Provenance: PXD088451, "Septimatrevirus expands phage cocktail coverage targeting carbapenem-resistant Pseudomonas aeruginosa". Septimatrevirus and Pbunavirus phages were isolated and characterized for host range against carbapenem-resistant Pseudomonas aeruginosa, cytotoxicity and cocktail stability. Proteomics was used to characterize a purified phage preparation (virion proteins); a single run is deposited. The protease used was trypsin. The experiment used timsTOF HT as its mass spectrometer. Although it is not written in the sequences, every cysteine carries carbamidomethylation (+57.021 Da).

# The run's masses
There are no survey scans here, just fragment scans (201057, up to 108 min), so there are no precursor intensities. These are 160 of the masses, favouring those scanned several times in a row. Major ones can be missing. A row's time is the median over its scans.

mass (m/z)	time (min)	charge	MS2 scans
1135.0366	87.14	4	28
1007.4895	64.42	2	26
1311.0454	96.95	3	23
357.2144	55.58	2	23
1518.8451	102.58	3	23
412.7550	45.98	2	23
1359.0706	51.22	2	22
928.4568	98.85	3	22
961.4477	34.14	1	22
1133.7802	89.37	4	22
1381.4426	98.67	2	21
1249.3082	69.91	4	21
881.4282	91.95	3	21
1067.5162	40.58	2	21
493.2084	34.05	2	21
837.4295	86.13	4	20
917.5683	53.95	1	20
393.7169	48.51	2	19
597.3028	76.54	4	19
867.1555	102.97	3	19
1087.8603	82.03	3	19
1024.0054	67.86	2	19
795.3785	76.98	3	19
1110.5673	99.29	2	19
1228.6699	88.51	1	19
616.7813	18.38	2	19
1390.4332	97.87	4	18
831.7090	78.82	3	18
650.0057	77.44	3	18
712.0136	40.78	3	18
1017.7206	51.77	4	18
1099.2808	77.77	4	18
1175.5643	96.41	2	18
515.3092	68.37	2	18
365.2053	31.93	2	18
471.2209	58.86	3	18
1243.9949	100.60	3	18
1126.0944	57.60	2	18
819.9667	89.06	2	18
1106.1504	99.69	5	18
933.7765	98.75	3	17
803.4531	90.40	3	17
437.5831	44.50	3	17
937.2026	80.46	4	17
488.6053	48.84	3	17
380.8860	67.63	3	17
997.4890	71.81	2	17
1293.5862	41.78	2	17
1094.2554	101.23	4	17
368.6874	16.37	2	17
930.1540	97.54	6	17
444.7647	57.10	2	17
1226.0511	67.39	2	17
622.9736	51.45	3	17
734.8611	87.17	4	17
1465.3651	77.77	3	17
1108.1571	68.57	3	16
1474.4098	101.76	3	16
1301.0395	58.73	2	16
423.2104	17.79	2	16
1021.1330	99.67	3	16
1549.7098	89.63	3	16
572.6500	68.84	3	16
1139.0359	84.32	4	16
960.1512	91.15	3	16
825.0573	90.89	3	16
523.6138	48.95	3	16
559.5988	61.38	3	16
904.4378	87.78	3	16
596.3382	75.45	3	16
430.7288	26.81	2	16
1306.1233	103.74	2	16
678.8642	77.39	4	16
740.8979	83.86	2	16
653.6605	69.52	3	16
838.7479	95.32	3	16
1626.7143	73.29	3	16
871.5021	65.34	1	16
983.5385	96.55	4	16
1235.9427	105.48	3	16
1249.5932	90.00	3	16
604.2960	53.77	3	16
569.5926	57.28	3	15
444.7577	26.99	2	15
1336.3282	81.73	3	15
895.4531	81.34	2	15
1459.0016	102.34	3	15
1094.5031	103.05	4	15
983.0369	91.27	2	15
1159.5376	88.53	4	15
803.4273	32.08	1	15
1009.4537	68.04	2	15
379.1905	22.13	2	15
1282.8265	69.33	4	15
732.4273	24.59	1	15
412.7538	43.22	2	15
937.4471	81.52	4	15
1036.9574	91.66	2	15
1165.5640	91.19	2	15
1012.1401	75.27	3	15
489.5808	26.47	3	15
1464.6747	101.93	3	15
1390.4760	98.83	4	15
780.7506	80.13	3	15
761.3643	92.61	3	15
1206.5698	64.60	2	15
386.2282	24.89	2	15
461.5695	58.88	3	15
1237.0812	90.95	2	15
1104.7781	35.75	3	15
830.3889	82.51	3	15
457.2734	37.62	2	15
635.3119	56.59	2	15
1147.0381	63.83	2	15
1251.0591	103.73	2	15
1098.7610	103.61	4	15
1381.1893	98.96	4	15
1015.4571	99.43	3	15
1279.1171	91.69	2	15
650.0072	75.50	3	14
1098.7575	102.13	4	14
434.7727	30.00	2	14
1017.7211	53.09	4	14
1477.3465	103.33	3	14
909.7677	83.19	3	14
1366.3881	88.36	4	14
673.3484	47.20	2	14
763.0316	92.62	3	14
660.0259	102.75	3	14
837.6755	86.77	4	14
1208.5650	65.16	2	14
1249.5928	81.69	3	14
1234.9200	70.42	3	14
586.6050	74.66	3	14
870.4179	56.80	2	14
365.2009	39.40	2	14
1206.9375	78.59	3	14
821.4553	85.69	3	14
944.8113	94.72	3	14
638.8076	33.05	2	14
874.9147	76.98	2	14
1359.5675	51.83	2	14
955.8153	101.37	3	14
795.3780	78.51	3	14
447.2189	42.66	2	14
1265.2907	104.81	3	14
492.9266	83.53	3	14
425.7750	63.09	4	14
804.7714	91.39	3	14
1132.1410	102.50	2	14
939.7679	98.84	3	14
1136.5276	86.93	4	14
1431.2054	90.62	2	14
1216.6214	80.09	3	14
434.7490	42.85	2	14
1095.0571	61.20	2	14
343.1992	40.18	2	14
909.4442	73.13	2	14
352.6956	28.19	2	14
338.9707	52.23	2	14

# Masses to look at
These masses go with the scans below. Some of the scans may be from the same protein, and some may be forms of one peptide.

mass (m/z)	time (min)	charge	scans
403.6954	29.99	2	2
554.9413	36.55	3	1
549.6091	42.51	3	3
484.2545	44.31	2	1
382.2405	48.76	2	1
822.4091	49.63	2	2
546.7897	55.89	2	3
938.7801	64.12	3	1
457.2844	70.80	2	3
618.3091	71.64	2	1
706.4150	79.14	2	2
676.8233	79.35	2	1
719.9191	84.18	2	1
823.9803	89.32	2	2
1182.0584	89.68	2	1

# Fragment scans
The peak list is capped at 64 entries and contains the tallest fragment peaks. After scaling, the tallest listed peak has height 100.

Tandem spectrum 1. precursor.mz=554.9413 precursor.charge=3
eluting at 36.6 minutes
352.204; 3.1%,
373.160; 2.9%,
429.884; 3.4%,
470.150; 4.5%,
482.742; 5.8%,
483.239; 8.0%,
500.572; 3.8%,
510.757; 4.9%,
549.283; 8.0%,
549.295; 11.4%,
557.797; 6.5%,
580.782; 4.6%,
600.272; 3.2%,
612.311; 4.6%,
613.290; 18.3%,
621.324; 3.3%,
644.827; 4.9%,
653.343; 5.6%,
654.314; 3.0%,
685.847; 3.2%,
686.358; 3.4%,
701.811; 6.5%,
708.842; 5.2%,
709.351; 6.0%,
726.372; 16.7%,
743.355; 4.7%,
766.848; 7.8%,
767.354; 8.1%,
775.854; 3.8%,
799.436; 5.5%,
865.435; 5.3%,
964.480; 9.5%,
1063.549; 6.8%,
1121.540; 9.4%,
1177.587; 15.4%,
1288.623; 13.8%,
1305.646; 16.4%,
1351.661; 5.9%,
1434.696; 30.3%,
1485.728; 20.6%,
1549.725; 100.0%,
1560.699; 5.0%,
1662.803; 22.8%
Assignment: IDEQNVTHLPM[Oxidation]HGR
Reliability: high
Interpreted peaks: 482.74 is y8²⁺, 580.78 is y10-NH3²⁺, 600.27 is b5, 613.29 is y5, 644.83 is y11-NH3²⁺, 708.84 is y12-H2O²⁺, 709.35 is y6-NH3, 726.37 is y6, 766.85 is y13-NH3²⁺, 767.35 is y13-NH3²⁺+i, 799.44 is y7-CH4SO, 964.48 is y8, 1063.55 is y9, 1177.59 is y10, 1288.62 is y11-NH3, 1305.65 is y11, 1434.70 is y12, 1485.73 is y13-CH4SO, 1549.73 is y13, 1662.80 is precursor

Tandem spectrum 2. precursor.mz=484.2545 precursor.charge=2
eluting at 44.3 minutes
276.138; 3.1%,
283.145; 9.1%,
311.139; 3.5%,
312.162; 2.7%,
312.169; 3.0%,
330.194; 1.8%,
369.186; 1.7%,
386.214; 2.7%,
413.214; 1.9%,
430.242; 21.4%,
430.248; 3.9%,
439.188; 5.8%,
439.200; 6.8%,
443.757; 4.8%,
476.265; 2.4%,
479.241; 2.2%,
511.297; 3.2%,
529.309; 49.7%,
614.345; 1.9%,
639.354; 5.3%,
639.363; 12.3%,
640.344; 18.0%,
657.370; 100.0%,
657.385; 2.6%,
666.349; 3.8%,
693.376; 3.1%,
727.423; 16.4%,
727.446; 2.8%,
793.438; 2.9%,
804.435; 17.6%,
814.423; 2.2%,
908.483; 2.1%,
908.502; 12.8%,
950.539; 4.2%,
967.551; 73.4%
Assignment: YFQVTPGR
Reliability: high
Interpreted peaks: 283.15 is a2, 311.14 is b2, 312.17 is y3-NH3, 413.21 is y4-NH3, 430.24 is y4, 439.20 is b3, 511.30 is y5-H2O, 529.31 is y5, 639.35 is y6-H2O, 640.34 is y6-NH3, 657.37 is y6, 804.44 is y7

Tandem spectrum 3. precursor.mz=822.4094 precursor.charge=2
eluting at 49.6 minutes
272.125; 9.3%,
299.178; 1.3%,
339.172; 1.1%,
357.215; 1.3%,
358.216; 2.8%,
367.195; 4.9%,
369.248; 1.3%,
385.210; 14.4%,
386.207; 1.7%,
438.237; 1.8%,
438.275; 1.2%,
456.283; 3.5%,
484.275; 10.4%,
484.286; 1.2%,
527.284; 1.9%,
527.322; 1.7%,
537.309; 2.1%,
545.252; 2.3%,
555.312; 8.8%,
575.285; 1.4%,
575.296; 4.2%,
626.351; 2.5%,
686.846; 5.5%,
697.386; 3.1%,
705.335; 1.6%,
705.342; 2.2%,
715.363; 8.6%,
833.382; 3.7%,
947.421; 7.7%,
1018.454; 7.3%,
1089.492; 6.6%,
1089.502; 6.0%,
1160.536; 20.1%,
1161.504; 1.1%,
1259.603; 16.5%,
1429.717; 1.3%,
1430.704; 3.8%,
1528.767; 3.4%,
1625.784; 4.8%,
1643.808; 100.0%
Assignment: DVGLVAAANEEHAYGK
Reliability: high
Interpreted peaks: 272.13 is b3, 357.22 is a4, 367.20 is y3, 369.25 is internal VGLV, 385.21 is b4, 438.24 is y4, 456.28 is a5, 484.28 is b5, 527.32 is a6, 537.31 is b6-H2O, 545.25 is y10²⁺, 555.31 is b6, 575.30 is y5, 626.35 is b7, 686.85 is y13²⁺, 697.39 is b8, 715.36 is y14²⁺, 833.38 is y7, 947.42 is y8, 1018.45 is y9, 1089.49 is y10, 1160.54 is y11, 1259.60 is y12, 1429.72 is y14, 1528.77 is y15, 1643.81 is precursor

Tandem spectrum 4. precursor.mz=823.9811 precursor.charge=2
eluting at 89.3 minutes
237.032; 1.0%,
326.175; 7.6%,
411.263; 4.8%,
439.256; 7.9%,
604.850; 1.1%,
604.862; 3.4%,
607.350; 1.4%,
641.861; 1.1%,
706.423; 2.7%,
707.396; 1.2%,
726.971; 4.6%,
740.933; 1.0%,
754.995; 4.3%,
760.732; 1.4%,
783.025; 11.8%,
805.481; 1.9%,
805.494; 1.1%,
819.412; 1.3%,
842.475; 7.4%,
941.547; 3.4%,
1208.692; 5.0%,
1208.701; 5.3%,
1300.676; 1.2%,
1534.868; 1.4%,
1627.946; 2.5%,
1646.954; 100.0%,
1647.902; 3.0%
Assignment: LPDLPAVVPSQLLER
Reliability: fairly high
Interpreted peaks: 326.18 is b3, 411.26 is a4, 439.26 is b4, 604.85 is y11²⁺, 607.35 is b6, 706.42 is b7, 805.48 is b8, 842.48 is y7, 941.55 is y8, 1208.70 is y11, 1646.95 is precursor

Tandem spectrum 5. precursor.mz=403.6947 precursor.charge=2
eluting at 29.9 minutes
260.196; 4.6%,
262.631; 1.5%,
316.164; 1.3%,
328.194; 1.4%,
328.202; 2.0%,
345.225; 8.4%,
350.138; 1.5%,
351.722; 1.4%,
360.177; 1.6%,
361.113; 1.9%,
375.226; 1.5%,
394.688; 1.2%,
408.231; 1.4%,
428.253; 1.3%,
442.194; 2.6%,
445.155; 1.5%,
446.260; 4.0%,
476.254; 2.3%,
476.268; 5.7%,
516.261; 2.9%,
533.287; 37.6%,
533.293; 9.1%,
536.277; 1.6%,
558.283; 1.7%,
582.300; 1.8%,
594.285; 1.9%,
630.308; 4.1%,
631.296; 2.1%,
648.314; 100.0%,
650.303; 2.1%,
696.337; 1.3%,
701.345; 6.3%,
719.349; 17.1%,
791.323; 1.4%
Assignment: SADGMGIR
Reliability: high
Interpreted peaks: 328.19 is y3-NH3, 345.23 is y3, 360.18 is y7²⁺, 394.69 is precursor-H2O²⁺, 476.27 is y4, 516.26 is y5-NH3, 533.29 is y5, 630.31 is y6-H2O, 631.30 is y6-NH3, 648.31 is y6, 701.35 is y7-H2O, 719.35 is y7

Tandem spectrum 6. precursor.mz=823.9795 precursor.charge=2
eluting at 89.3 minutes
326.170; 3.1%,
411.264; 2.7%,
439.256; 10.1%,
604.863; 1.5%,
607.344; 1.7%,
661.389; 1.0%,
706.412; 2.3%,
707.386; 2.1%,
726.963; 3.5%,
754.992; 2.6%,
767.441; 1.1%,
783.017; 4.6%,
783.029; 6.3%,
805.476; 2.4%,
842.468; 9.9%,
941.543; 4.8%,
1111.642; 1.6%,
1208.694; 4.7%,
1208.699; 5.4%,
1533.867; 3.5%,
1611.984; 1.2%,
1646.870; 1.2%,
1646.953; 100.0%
The same precursor as scan 4 and at about the same time. Shared peaks include that scan's b4, b6, b7, b8, y7, y8, y11 and y11²⁺.
Assignment: LPDLPAVVPSQLLER
Reliability: high
Interpreted peaks: 326.17 is b3, 439.26 is b4, 604.86 is y11²⁺, 607.34 is b6, 661.39 is y12²⁺, 706.41 is b7, 767.44 is y14²⁺, 805.48 is b8, 842.47 is y7, 941.54 is y8, 1111.64 is y10, 1208.70 is y11, 1533.87 is y14, 1646.95 is precursor

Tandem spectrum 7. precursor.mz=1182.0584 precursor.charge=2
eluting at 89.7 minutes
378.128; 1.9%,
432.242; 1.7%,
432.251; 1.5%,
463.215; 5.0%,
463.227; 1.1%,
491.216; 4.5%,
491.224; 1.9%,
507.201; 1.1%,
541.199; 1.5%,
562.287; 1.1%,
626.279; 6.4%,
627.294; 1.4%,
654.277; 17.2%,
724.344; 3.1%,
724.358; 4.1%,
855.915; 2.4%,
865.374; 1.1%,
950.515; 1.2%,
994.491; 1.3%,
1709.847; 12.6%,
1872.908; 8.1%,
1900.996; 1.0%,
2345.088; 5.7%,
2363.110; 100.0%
Assignment: FDDIYPNSANEFIIYEIDGK
Reliability: fairly high
Interpreted peaks: 378.13 is b3, 432.24 is y4, 491.22 is b4, 626.28 is a5, 654.28 is b5, 724.36 is y6, 865.37 is b7, 950.52 is y8, 1709.85 is y15, 1872.91 is y16, 2363.11 is precursor

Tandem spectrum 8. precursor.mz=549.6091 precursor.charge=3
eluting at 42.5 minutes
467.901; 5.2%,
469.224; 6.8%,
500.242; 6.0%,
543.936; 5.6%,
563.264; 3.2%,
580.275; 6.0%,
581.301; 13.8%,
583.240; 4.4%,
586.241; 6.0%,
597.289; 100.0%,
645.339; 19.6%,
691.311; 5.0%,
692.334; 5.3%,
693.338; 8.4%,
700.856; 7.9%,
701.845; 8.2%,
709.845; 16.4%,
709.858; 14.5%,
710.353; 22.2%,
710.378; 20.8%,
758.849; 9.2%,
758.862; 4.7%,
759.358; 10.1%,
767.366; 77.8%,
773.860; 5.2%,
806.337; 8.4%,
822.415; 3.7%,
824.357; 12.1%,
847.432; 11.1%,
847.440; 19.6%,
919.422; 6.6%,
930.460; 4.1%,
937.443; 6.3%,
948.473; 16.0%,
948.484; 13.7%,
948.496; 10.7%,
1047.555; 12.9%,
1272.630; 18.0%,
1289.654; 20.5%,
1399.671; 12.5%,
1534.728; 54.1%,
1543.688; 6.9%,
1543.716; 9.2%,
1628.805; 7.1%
Compared with scan 1, the neutral mass is about 16.00 Da lighter. Shifted by that mass: scan 1's y5 to 597.29, y6 to 710.38, y8 to 948.48, y9 to 1047.56, y11 to 1289.65.
Assignment: IDEQNVTHLPMHGR
Reliability: high
Interpreted peaks: 469.22 is b8²⁺, 500.24 is y4, 543.94 is precursor-NH3³⁺, 580.28 is y5-NH3, 581.30 is y10²⁺, 583.24 is b5-NH3, 597.29 is y5, 645.34 is y11²⁺, 700.86 is y12-H2O²⁺, 709.85 is y12²⁺, 710.35 is y12²⁺+i, 710.38 is y6, 758.85 is y13-NH3²⁺, 767.37 is y13²⁺, 847.43 is y7, 919.42 is b8-H2O, 930.46 is y8-H2O, 937.44 is b8, 948.48 is y8, 1047.56 is y9, 1272.63 is y11-NH3, 1289.65 is y11

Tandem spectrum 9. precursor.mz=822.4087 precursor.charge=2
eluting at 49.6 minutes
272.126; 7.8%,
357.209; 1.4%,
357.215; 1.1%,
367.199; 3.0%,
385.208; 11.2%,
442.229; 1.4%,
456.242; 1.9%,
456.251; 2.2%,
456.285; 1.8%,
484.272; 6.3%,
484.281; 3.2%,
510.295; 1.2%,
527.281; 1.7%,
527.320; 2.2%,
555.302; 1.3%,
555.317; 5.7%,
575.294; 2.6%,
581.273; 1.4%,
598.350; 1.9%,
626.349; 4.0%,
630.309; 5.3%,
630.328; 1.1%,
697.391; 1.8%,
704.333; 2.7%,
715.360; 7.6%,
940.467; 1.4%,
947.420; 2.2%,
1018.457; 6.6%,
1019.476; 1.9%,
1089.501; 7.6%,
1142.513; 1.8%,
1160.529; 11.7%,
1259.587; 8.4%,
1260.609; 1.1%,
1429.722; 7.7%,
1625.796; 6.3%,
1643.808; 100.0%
Same precursor as scan 3 and at about the same time. Recurring here: scan 3's y5, y8, y9, y10, y11, y12, y14 and y14²⁺.
Assignment: DVGLVAAANEEHAYGK
Reliability: high
Interpreted peaks: 272.13 is b3, 357.22 is a4, 367.20 is y3, 385.21 is b4, 456.29 is a5, 484.28 is b5, 527.32 is a6, 555.32 is b6, 575.29 is y5, 626.35 is b7, 630.31 is y12²⁺, 697.39 is b8, 704.33 is y6, 715.36 is y14²⁺, 940.47 is b10, 947.42 is y8, 1018.46 is y9, 1089.50 is y10, 1142.51 is y11-H2O, 1160.53 is y11, 1259.59 is y12, 1260.61 is b13-NH3, 1429.72 is y14, 1643.81 is precursor

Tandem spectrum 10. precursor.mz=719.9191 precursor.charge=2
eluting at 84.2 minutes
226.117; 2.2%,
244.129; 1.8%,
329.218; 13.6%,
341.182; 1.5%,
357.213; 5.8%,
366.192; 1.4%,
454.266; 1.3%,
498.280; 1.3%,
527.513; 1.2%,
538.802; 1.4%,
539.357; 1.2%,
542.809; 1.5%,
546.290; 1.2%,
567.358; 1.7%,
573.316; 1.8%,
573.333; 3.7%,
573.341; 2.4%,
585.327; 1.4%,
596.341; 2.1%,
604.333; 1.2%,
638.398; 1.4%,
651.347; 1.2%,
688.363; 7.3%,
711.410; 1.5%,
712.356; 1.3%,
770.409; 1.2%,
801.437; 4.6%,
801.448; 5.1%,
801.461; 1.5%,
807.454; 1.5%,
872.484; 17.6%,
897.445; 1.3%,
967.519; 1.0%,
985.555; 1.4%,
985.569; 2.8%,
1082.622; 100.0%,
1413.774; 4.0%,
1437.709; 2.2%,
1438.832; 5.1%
Assignment: VSGIPLALDGDLIR
Reliability: high
Interpreted peaks: 226.12 is b3-H2O, 244.13 is b3, 329.22 is a4, 357.21 is b4, 454.27 is b5, 573.33 is y5, 688.36 is y6, 711.41 is precursor-NH3²⁺, 801.45 is y7, 872.48 is y8, 985.57 is y9, 1082.62 is y10, 1438.83 is precursor

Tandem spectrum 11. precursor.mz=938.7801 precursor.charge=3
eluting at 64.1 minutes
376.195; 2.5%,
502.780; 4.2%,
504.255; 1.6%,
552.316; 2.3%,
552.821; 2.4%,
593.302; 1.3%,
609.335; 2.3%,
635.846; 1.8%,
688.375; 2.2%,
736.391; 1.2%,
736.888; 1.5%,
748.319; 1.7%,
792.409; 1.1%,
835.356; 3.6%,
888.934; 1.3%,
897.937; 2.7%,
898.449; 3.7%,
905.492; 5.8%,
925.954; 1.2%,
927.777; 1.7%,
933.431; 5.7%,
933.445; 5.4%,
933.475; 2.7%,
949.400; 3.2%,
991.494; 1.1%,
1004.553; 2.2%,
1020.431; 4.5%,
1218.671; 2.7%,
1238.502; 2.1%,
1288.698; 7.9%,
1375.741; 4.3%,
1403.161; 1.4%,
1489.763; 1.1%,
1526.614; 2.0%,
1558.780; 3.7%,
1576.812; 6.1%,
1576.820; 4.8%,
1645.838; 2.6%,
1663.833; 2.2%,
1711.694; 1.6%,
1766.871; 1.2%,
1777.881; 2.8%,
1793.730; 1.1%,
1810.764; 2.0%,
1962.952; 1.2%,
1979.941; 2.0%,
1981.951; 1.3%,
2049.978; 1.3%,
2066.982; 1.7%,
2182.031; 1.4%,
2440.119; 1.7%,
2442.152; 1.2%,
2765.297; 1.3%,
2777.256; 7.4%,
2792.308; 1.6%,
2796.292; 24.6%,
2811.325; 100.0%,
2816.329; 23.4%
Assignment: QLHDVAQLVVNASNSSMANSDEQSNR
Reliability: high
Interpreted peaks: 376.20 is y3, 502.78 is b9²⁺, 504.26 is y4, 552.32 is b10²⁺, 552.82 is b10²⁺+i, 593.30 is b5, 609.34 is b11²⁺, 635.85 is b12-H2O²⁺, 688.38 is b13²⁺, 736.39 is b14-H2O²⁺, 736.89 is b14-NH3²⁺, 748.32 is y6, 792.41 is b7, 835.36 is y7, 888.93 is b17-H2O²⁺, 897.94 is b17²⁺, 905.49 is b8, 933.48 is b18²⁺, 949.40 is y8, 1004.55 is b9, 1020.43 is y9, 1238.50 is y11, 1288.70 is b12, 1375.74 is b13, 1489.76 is b14, 1526.61 is y14, 1558.78 is b15-H2O, 1576.81 is b15, 1645.84 is b16-H2O, 1663.83 is b16, 1711.69 is y16, 1777.88 is b17-NH3, 1793.73 is y17-NH3, 1810.76 is y17, 1962.95 is b19-NH3, 1979.94 is b19, 2049.98 is b20-NH3, 2066.98 is b20, 2182.03 is b21

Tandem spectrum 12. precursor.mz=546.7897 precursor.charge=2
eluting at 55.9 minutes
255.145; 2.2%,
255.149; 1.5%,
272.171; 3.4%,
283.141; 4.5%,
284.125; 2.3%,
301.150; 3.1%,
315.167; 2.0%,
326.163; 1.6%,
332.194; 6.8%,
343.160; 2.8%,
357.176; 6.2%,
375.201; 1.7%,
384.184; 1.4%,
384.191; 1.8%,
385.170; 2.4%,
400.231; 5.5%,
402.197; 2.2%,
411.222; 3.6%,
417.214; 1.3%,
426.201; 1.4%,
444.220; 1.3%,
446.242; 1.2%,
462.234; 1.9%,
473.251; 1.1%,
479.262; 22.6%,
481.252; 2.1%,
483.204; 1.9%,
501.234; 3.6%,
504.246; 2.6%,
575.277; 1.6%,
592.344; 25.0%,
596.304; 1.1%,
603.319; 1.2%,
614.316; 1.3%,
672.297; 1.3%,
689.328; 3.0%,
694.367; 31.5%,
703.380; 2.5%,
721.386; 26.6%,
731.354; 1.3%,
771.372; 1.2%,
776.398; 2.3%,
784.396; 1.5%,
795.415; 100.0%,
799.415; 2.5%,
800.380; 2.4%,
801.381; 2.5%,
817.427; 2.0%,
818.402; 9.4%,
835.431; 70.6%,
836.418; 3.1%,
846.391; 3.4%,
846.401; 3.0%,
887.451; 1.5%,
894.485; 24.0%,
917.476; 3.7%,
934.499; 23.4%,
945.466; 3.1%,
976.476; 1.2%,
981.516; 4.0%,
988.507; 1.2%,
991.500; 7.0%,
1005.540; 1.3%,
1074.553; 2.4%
Assignment: SAVNELFNAK
Reliability: high
Interpreted peaks: 315.17 is y3-NH3, 332.19 is y3, 343.16 is internal VNE, 357.18 is internal NEL, 375.20 is internal LFN, 446.24 is internal LFNA, 462.23 is y4-NH3, 479.26 is y4, 501.23 is b5, 504.25 is internal NELF, 592.34 is y5, 596.30 is b6-H2O, 614.32 is b6, 703.38 is y6-H2O, 721.39 is y6, 817.43 is y7-H2O, 818.40 is y7-NH3, 835.43 is y7, 917.48 is y8-NH3, 934.50 is y8, 988.51 is y9-NH3, 1005.54 is y9

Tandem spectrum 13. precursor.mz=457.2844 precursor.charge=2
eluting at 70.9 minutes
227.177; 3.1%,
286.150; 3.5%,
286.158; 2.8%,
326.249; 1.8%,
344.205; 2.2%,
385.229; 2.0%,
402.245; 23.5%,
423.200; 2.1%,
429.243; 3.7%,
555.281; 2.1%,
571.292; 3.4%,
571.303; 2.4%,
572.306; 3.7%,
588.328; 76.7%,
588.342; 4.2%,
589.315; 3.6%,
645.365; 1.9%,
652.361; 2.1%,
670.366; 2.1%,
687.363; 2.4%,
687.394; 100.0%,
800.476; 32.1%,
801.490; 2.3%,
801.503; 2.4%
Assignment: LLVWVGAR
Reliability: medium
Interpreted peaks: 227.18 is b2, 286.15 is y3-NH3, 286.16 is internal VW, 326.25 is b3, 344.21 is y6²⁺, 402.25 is y4, 571.30 is y5-NH3, 588.33 is y5, 670.37 is y6-NH3, 687.39 is y6, 800.48 is y7

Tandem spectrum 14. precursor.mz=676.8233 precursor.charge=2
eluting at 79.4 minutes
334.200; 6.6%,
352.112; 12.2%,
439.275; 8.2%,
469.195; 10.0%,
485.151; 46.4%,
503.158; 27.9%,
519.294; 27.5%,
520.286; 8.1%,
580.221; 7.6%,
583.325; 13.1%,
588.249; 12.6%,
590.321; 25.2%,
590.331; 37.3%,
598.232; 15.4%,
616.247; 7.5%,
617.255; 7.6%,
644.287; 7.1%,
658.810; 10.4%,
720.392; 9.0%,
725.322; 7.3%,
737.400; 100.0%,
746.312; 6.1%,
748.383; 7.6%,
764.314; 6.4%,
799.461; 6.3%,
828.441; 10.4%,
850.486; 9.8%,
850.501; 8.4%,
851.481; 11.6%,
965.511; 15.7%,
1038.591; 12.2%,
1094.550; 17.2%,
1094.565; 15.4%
Assignment: EEEDIFASVWK
Reliability: high
Interpreted peaks: 485.15 is b4-H2O, 503.16 is b4, 519.29 is y4, 588.25 is a5, 590.33 is y5, 598.23 is b5-H2O, 616.25 is b5, 737.40 is y6, 850.49 is y7, 965.51 is y8, 1094.55 is y9

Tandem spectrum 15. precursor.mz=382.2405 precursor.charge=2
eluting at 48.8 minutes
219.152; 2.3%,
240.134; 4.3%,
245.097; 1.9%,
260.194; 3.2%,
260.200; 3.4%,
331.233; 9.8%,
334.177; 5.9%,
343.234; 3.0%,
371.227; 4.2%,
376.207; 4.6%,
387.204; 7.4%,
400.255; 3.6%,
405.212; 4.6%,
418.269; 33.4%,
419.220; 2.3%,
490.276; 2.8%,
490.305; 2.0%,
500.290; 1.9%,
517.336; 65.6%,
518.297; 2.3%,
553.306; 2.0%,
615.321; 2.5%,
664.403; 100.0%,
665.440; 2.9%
Assignment: VFVSALK
Reliability: fairly high
Interpreted peaks: 219.15 is a2, 260.19 is y2, 331.23 is y3, 334.18 is internal FVS, 371.23 is internal VSAL, 400.26 is y4-H2O, 405.21 is internal FVSA, 418.27 is y4, 517.34 is y5, 664.40 is y6

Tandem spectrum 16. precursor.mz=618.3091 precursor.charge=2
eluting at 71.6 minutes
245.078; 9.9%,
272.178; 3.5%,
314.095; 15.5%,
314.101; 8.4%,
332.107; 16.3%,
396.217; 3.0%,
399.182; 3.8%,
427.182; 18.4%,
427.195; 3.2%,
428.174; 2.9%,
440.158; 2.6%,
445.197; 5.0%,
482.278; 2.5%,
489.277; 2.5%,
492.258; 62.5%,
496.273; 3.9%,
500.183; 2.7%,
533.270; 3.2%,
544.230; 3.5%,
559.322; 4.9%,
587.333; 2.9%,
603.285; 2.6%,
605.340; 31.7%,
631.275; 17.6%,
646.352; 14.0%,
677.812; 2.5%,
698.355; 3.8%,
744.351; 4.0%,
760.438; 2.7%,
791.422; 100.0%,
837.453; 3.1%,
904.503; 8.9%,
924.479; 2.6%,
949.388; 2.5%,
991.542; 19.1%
Assignment: DESIWLPGYR
Reliability: high
Interpreted peaks: 245.08 is b2, 314.10 is b3-H2O, 332.11 is b3, 396.22 is y6²⁺, 427.18 is b4-H2O, 445.20 is b4, 492.26 is y4, 496.27 is y8²⁺, 605.34 is y5, 631.28 is b5, 744.35 is b6, 791.42 is y6, 904.50 is y7, 991.54 is y8

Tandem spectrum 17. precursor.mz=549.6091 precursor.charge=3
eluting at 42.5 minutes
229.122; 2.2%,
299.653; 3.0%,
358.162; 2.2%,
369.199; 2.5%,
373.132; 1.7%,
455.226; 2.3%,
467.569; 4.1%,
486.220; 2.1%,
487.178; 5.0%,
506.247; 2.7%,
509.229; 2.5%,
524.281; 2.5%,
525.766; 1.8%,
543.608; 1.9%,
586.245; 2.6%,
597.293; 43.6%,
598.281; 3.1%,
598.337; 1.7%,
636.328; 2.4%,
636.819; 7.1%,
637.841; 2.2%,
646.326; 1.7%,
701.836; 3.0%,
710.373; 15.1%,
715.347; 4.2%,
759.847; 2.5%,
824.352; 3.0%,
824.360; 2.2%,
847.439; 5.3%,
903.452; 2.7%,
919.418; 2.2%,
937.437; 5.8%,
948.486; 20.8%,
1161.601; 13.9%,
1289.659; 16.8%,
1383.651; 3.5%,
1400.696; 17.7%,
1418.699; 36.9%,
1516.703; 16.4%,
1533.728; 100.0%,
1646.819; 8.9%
The same precursor as scan 8 and at about the same time. Recurring here: scan 8's b8, y5, y6, y7, y8 and y11.
Assignment: IDEQNVTHLPMHGR
Reliability: high
Interpreted peaks: 229.12 is b2, 358.16 is b3, 369.20 is y3, 486.22 is b4, 487.18 is internal DEQN, 524.28 is y9²⁺, 525.77 is b9²⁺, 543.61 is precursor-H2O³⁺, 597.29 is y5, 636.33 is y11-H2O²⁺, 636.82 is y11-NH3²⁺, 710.37 is y6, 847.44 is y7, 937.44 is b8, 948.49 is y8, 1161.60 is y10, 1289.66 is y11, 1400.70 is y12-H2O, 1418.70 is y12, 1516.70 is y13-NH3, 1533.73 is y13, 1646.82 is precursor

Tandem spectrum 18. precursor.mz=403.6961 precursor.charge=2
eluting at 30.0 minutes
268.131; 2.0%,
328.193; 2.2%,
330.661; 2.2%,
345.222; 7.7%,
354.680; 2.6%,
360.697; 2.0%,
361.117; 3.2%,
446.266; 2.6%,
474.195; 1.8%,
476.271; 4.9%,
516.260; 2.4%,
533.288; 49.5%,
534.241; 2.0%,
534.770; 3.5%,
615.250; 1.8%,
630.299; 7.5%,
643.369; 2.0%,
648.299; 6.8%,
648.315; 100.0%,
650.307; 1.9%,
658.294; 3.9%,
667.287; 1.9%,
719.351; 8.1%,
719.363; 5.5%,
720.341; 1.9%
Same precursor as scan 5 and at about the same time. Recurring here: scan 5's y3, y4, y5, y6 and y7.
Assignment: SADGMGIR
Reliability: high
Interpreted peaks: 345.22 is y3, 361.12 is internal DGMG, 476.27 is y4, 516.26 is y5-NH3, 533.29 is y5, 630.30 is y6-H2O, 648.32 is y6, 719.35 is y7

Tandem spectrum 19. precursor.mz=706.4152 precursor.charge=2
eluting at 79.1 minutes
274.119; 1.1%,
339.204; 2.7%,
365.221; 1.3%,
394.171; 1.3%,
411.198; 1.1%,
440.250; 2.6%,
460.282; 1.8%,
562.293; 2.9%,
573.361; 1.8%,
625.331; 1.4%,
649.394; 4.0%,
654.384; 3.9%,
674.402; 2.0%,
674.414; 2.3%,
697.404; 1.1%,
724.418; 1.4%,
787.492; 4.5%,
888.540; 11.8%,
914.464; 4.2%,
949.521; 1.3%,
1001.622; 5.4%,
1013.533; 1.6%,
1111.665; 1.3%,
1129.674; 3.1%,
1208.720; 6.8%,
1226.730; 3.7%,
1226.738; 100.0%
Assignment: NAPQLTLTLAELK
Reliability: high
Interpreted peaks: 339.20 is internal PQL, 394.17 is b4-NH3, 411.20 is b4, 440.25 is internal PQLT, 460.28 is y4, 573.36 is y5, 625.33 is b6, 649.39 is y12²⁺, 654.38 is internal PQLTLT, 674.41 is y6, 697.40 is precursor-H2O²⁺, 787.49 is y7, 888.54 is y8, 1001.62 is y9, 1111.67 is y10-H2O, 1129.67 is y10, 1208.72 is y11-H2O, 1226.74 is y11

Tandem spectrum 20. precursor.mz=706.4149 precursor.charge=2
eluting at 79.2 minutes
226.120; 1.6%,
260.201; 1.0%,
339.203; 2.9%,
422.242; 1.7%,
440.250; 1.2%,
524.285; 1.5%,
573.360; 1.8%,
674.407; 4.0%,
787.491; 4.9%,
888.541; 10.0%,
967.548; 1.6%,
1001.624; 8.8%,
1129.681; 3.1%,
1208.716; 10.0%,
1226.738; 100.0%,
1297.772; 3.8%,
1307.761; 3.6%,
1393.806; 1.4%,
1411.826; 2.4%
The same precursor as scan 19 and at about the same time. Recurring here: scan 19's y5, y6, y7, y8, y9, y10 and y11.
Assignment: NAPQLTLTLAELK
Reliability: high
Interpreted peaks: 226.12 is internal PQ, 260.20 is y2, 339.20 is internal PQL, 440.25 is internal PQLT, 524.29 is b5, 573.36 is y5, 674.41 is y6, 787.49 is y7, 888.54 is y8, 1001.62 is y9, 1129.68 is y10, 1208.72 is y11-H2O, 1226.74 is y11, 1297.77 is y12

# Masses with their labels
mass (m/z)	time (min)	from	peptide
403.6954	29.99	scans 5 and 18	SADGMGIR
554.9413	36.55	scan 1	IDEQNVTHLPM[Oxidation]HGR
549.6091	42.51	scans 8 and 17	IDEQNVTHLPMHGR
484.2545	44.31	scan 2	YFQVTPGR
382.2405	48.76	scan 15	VFVSALK
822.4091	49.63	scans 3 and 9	DVGLVAAANEEHAYGK
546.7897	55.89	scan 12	SAVNELFNAK
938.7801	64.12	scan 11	QLHDVAQLVVNASNSSMANSDEQSNR
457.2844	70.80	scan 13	LLVWVGAR (uncertain)
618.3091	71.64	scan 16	DESIWLPGYR
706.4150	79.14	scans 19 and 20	NAPQLTLTLAELK
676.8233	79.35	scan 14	EEEDIFASVWK
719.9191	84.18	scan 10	VSGIPLALDGDLIR
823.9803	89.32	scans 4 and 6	LPDLPAVVPSQLLER
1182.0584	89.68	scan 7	FDDIYPNSANEFIIYEIDGK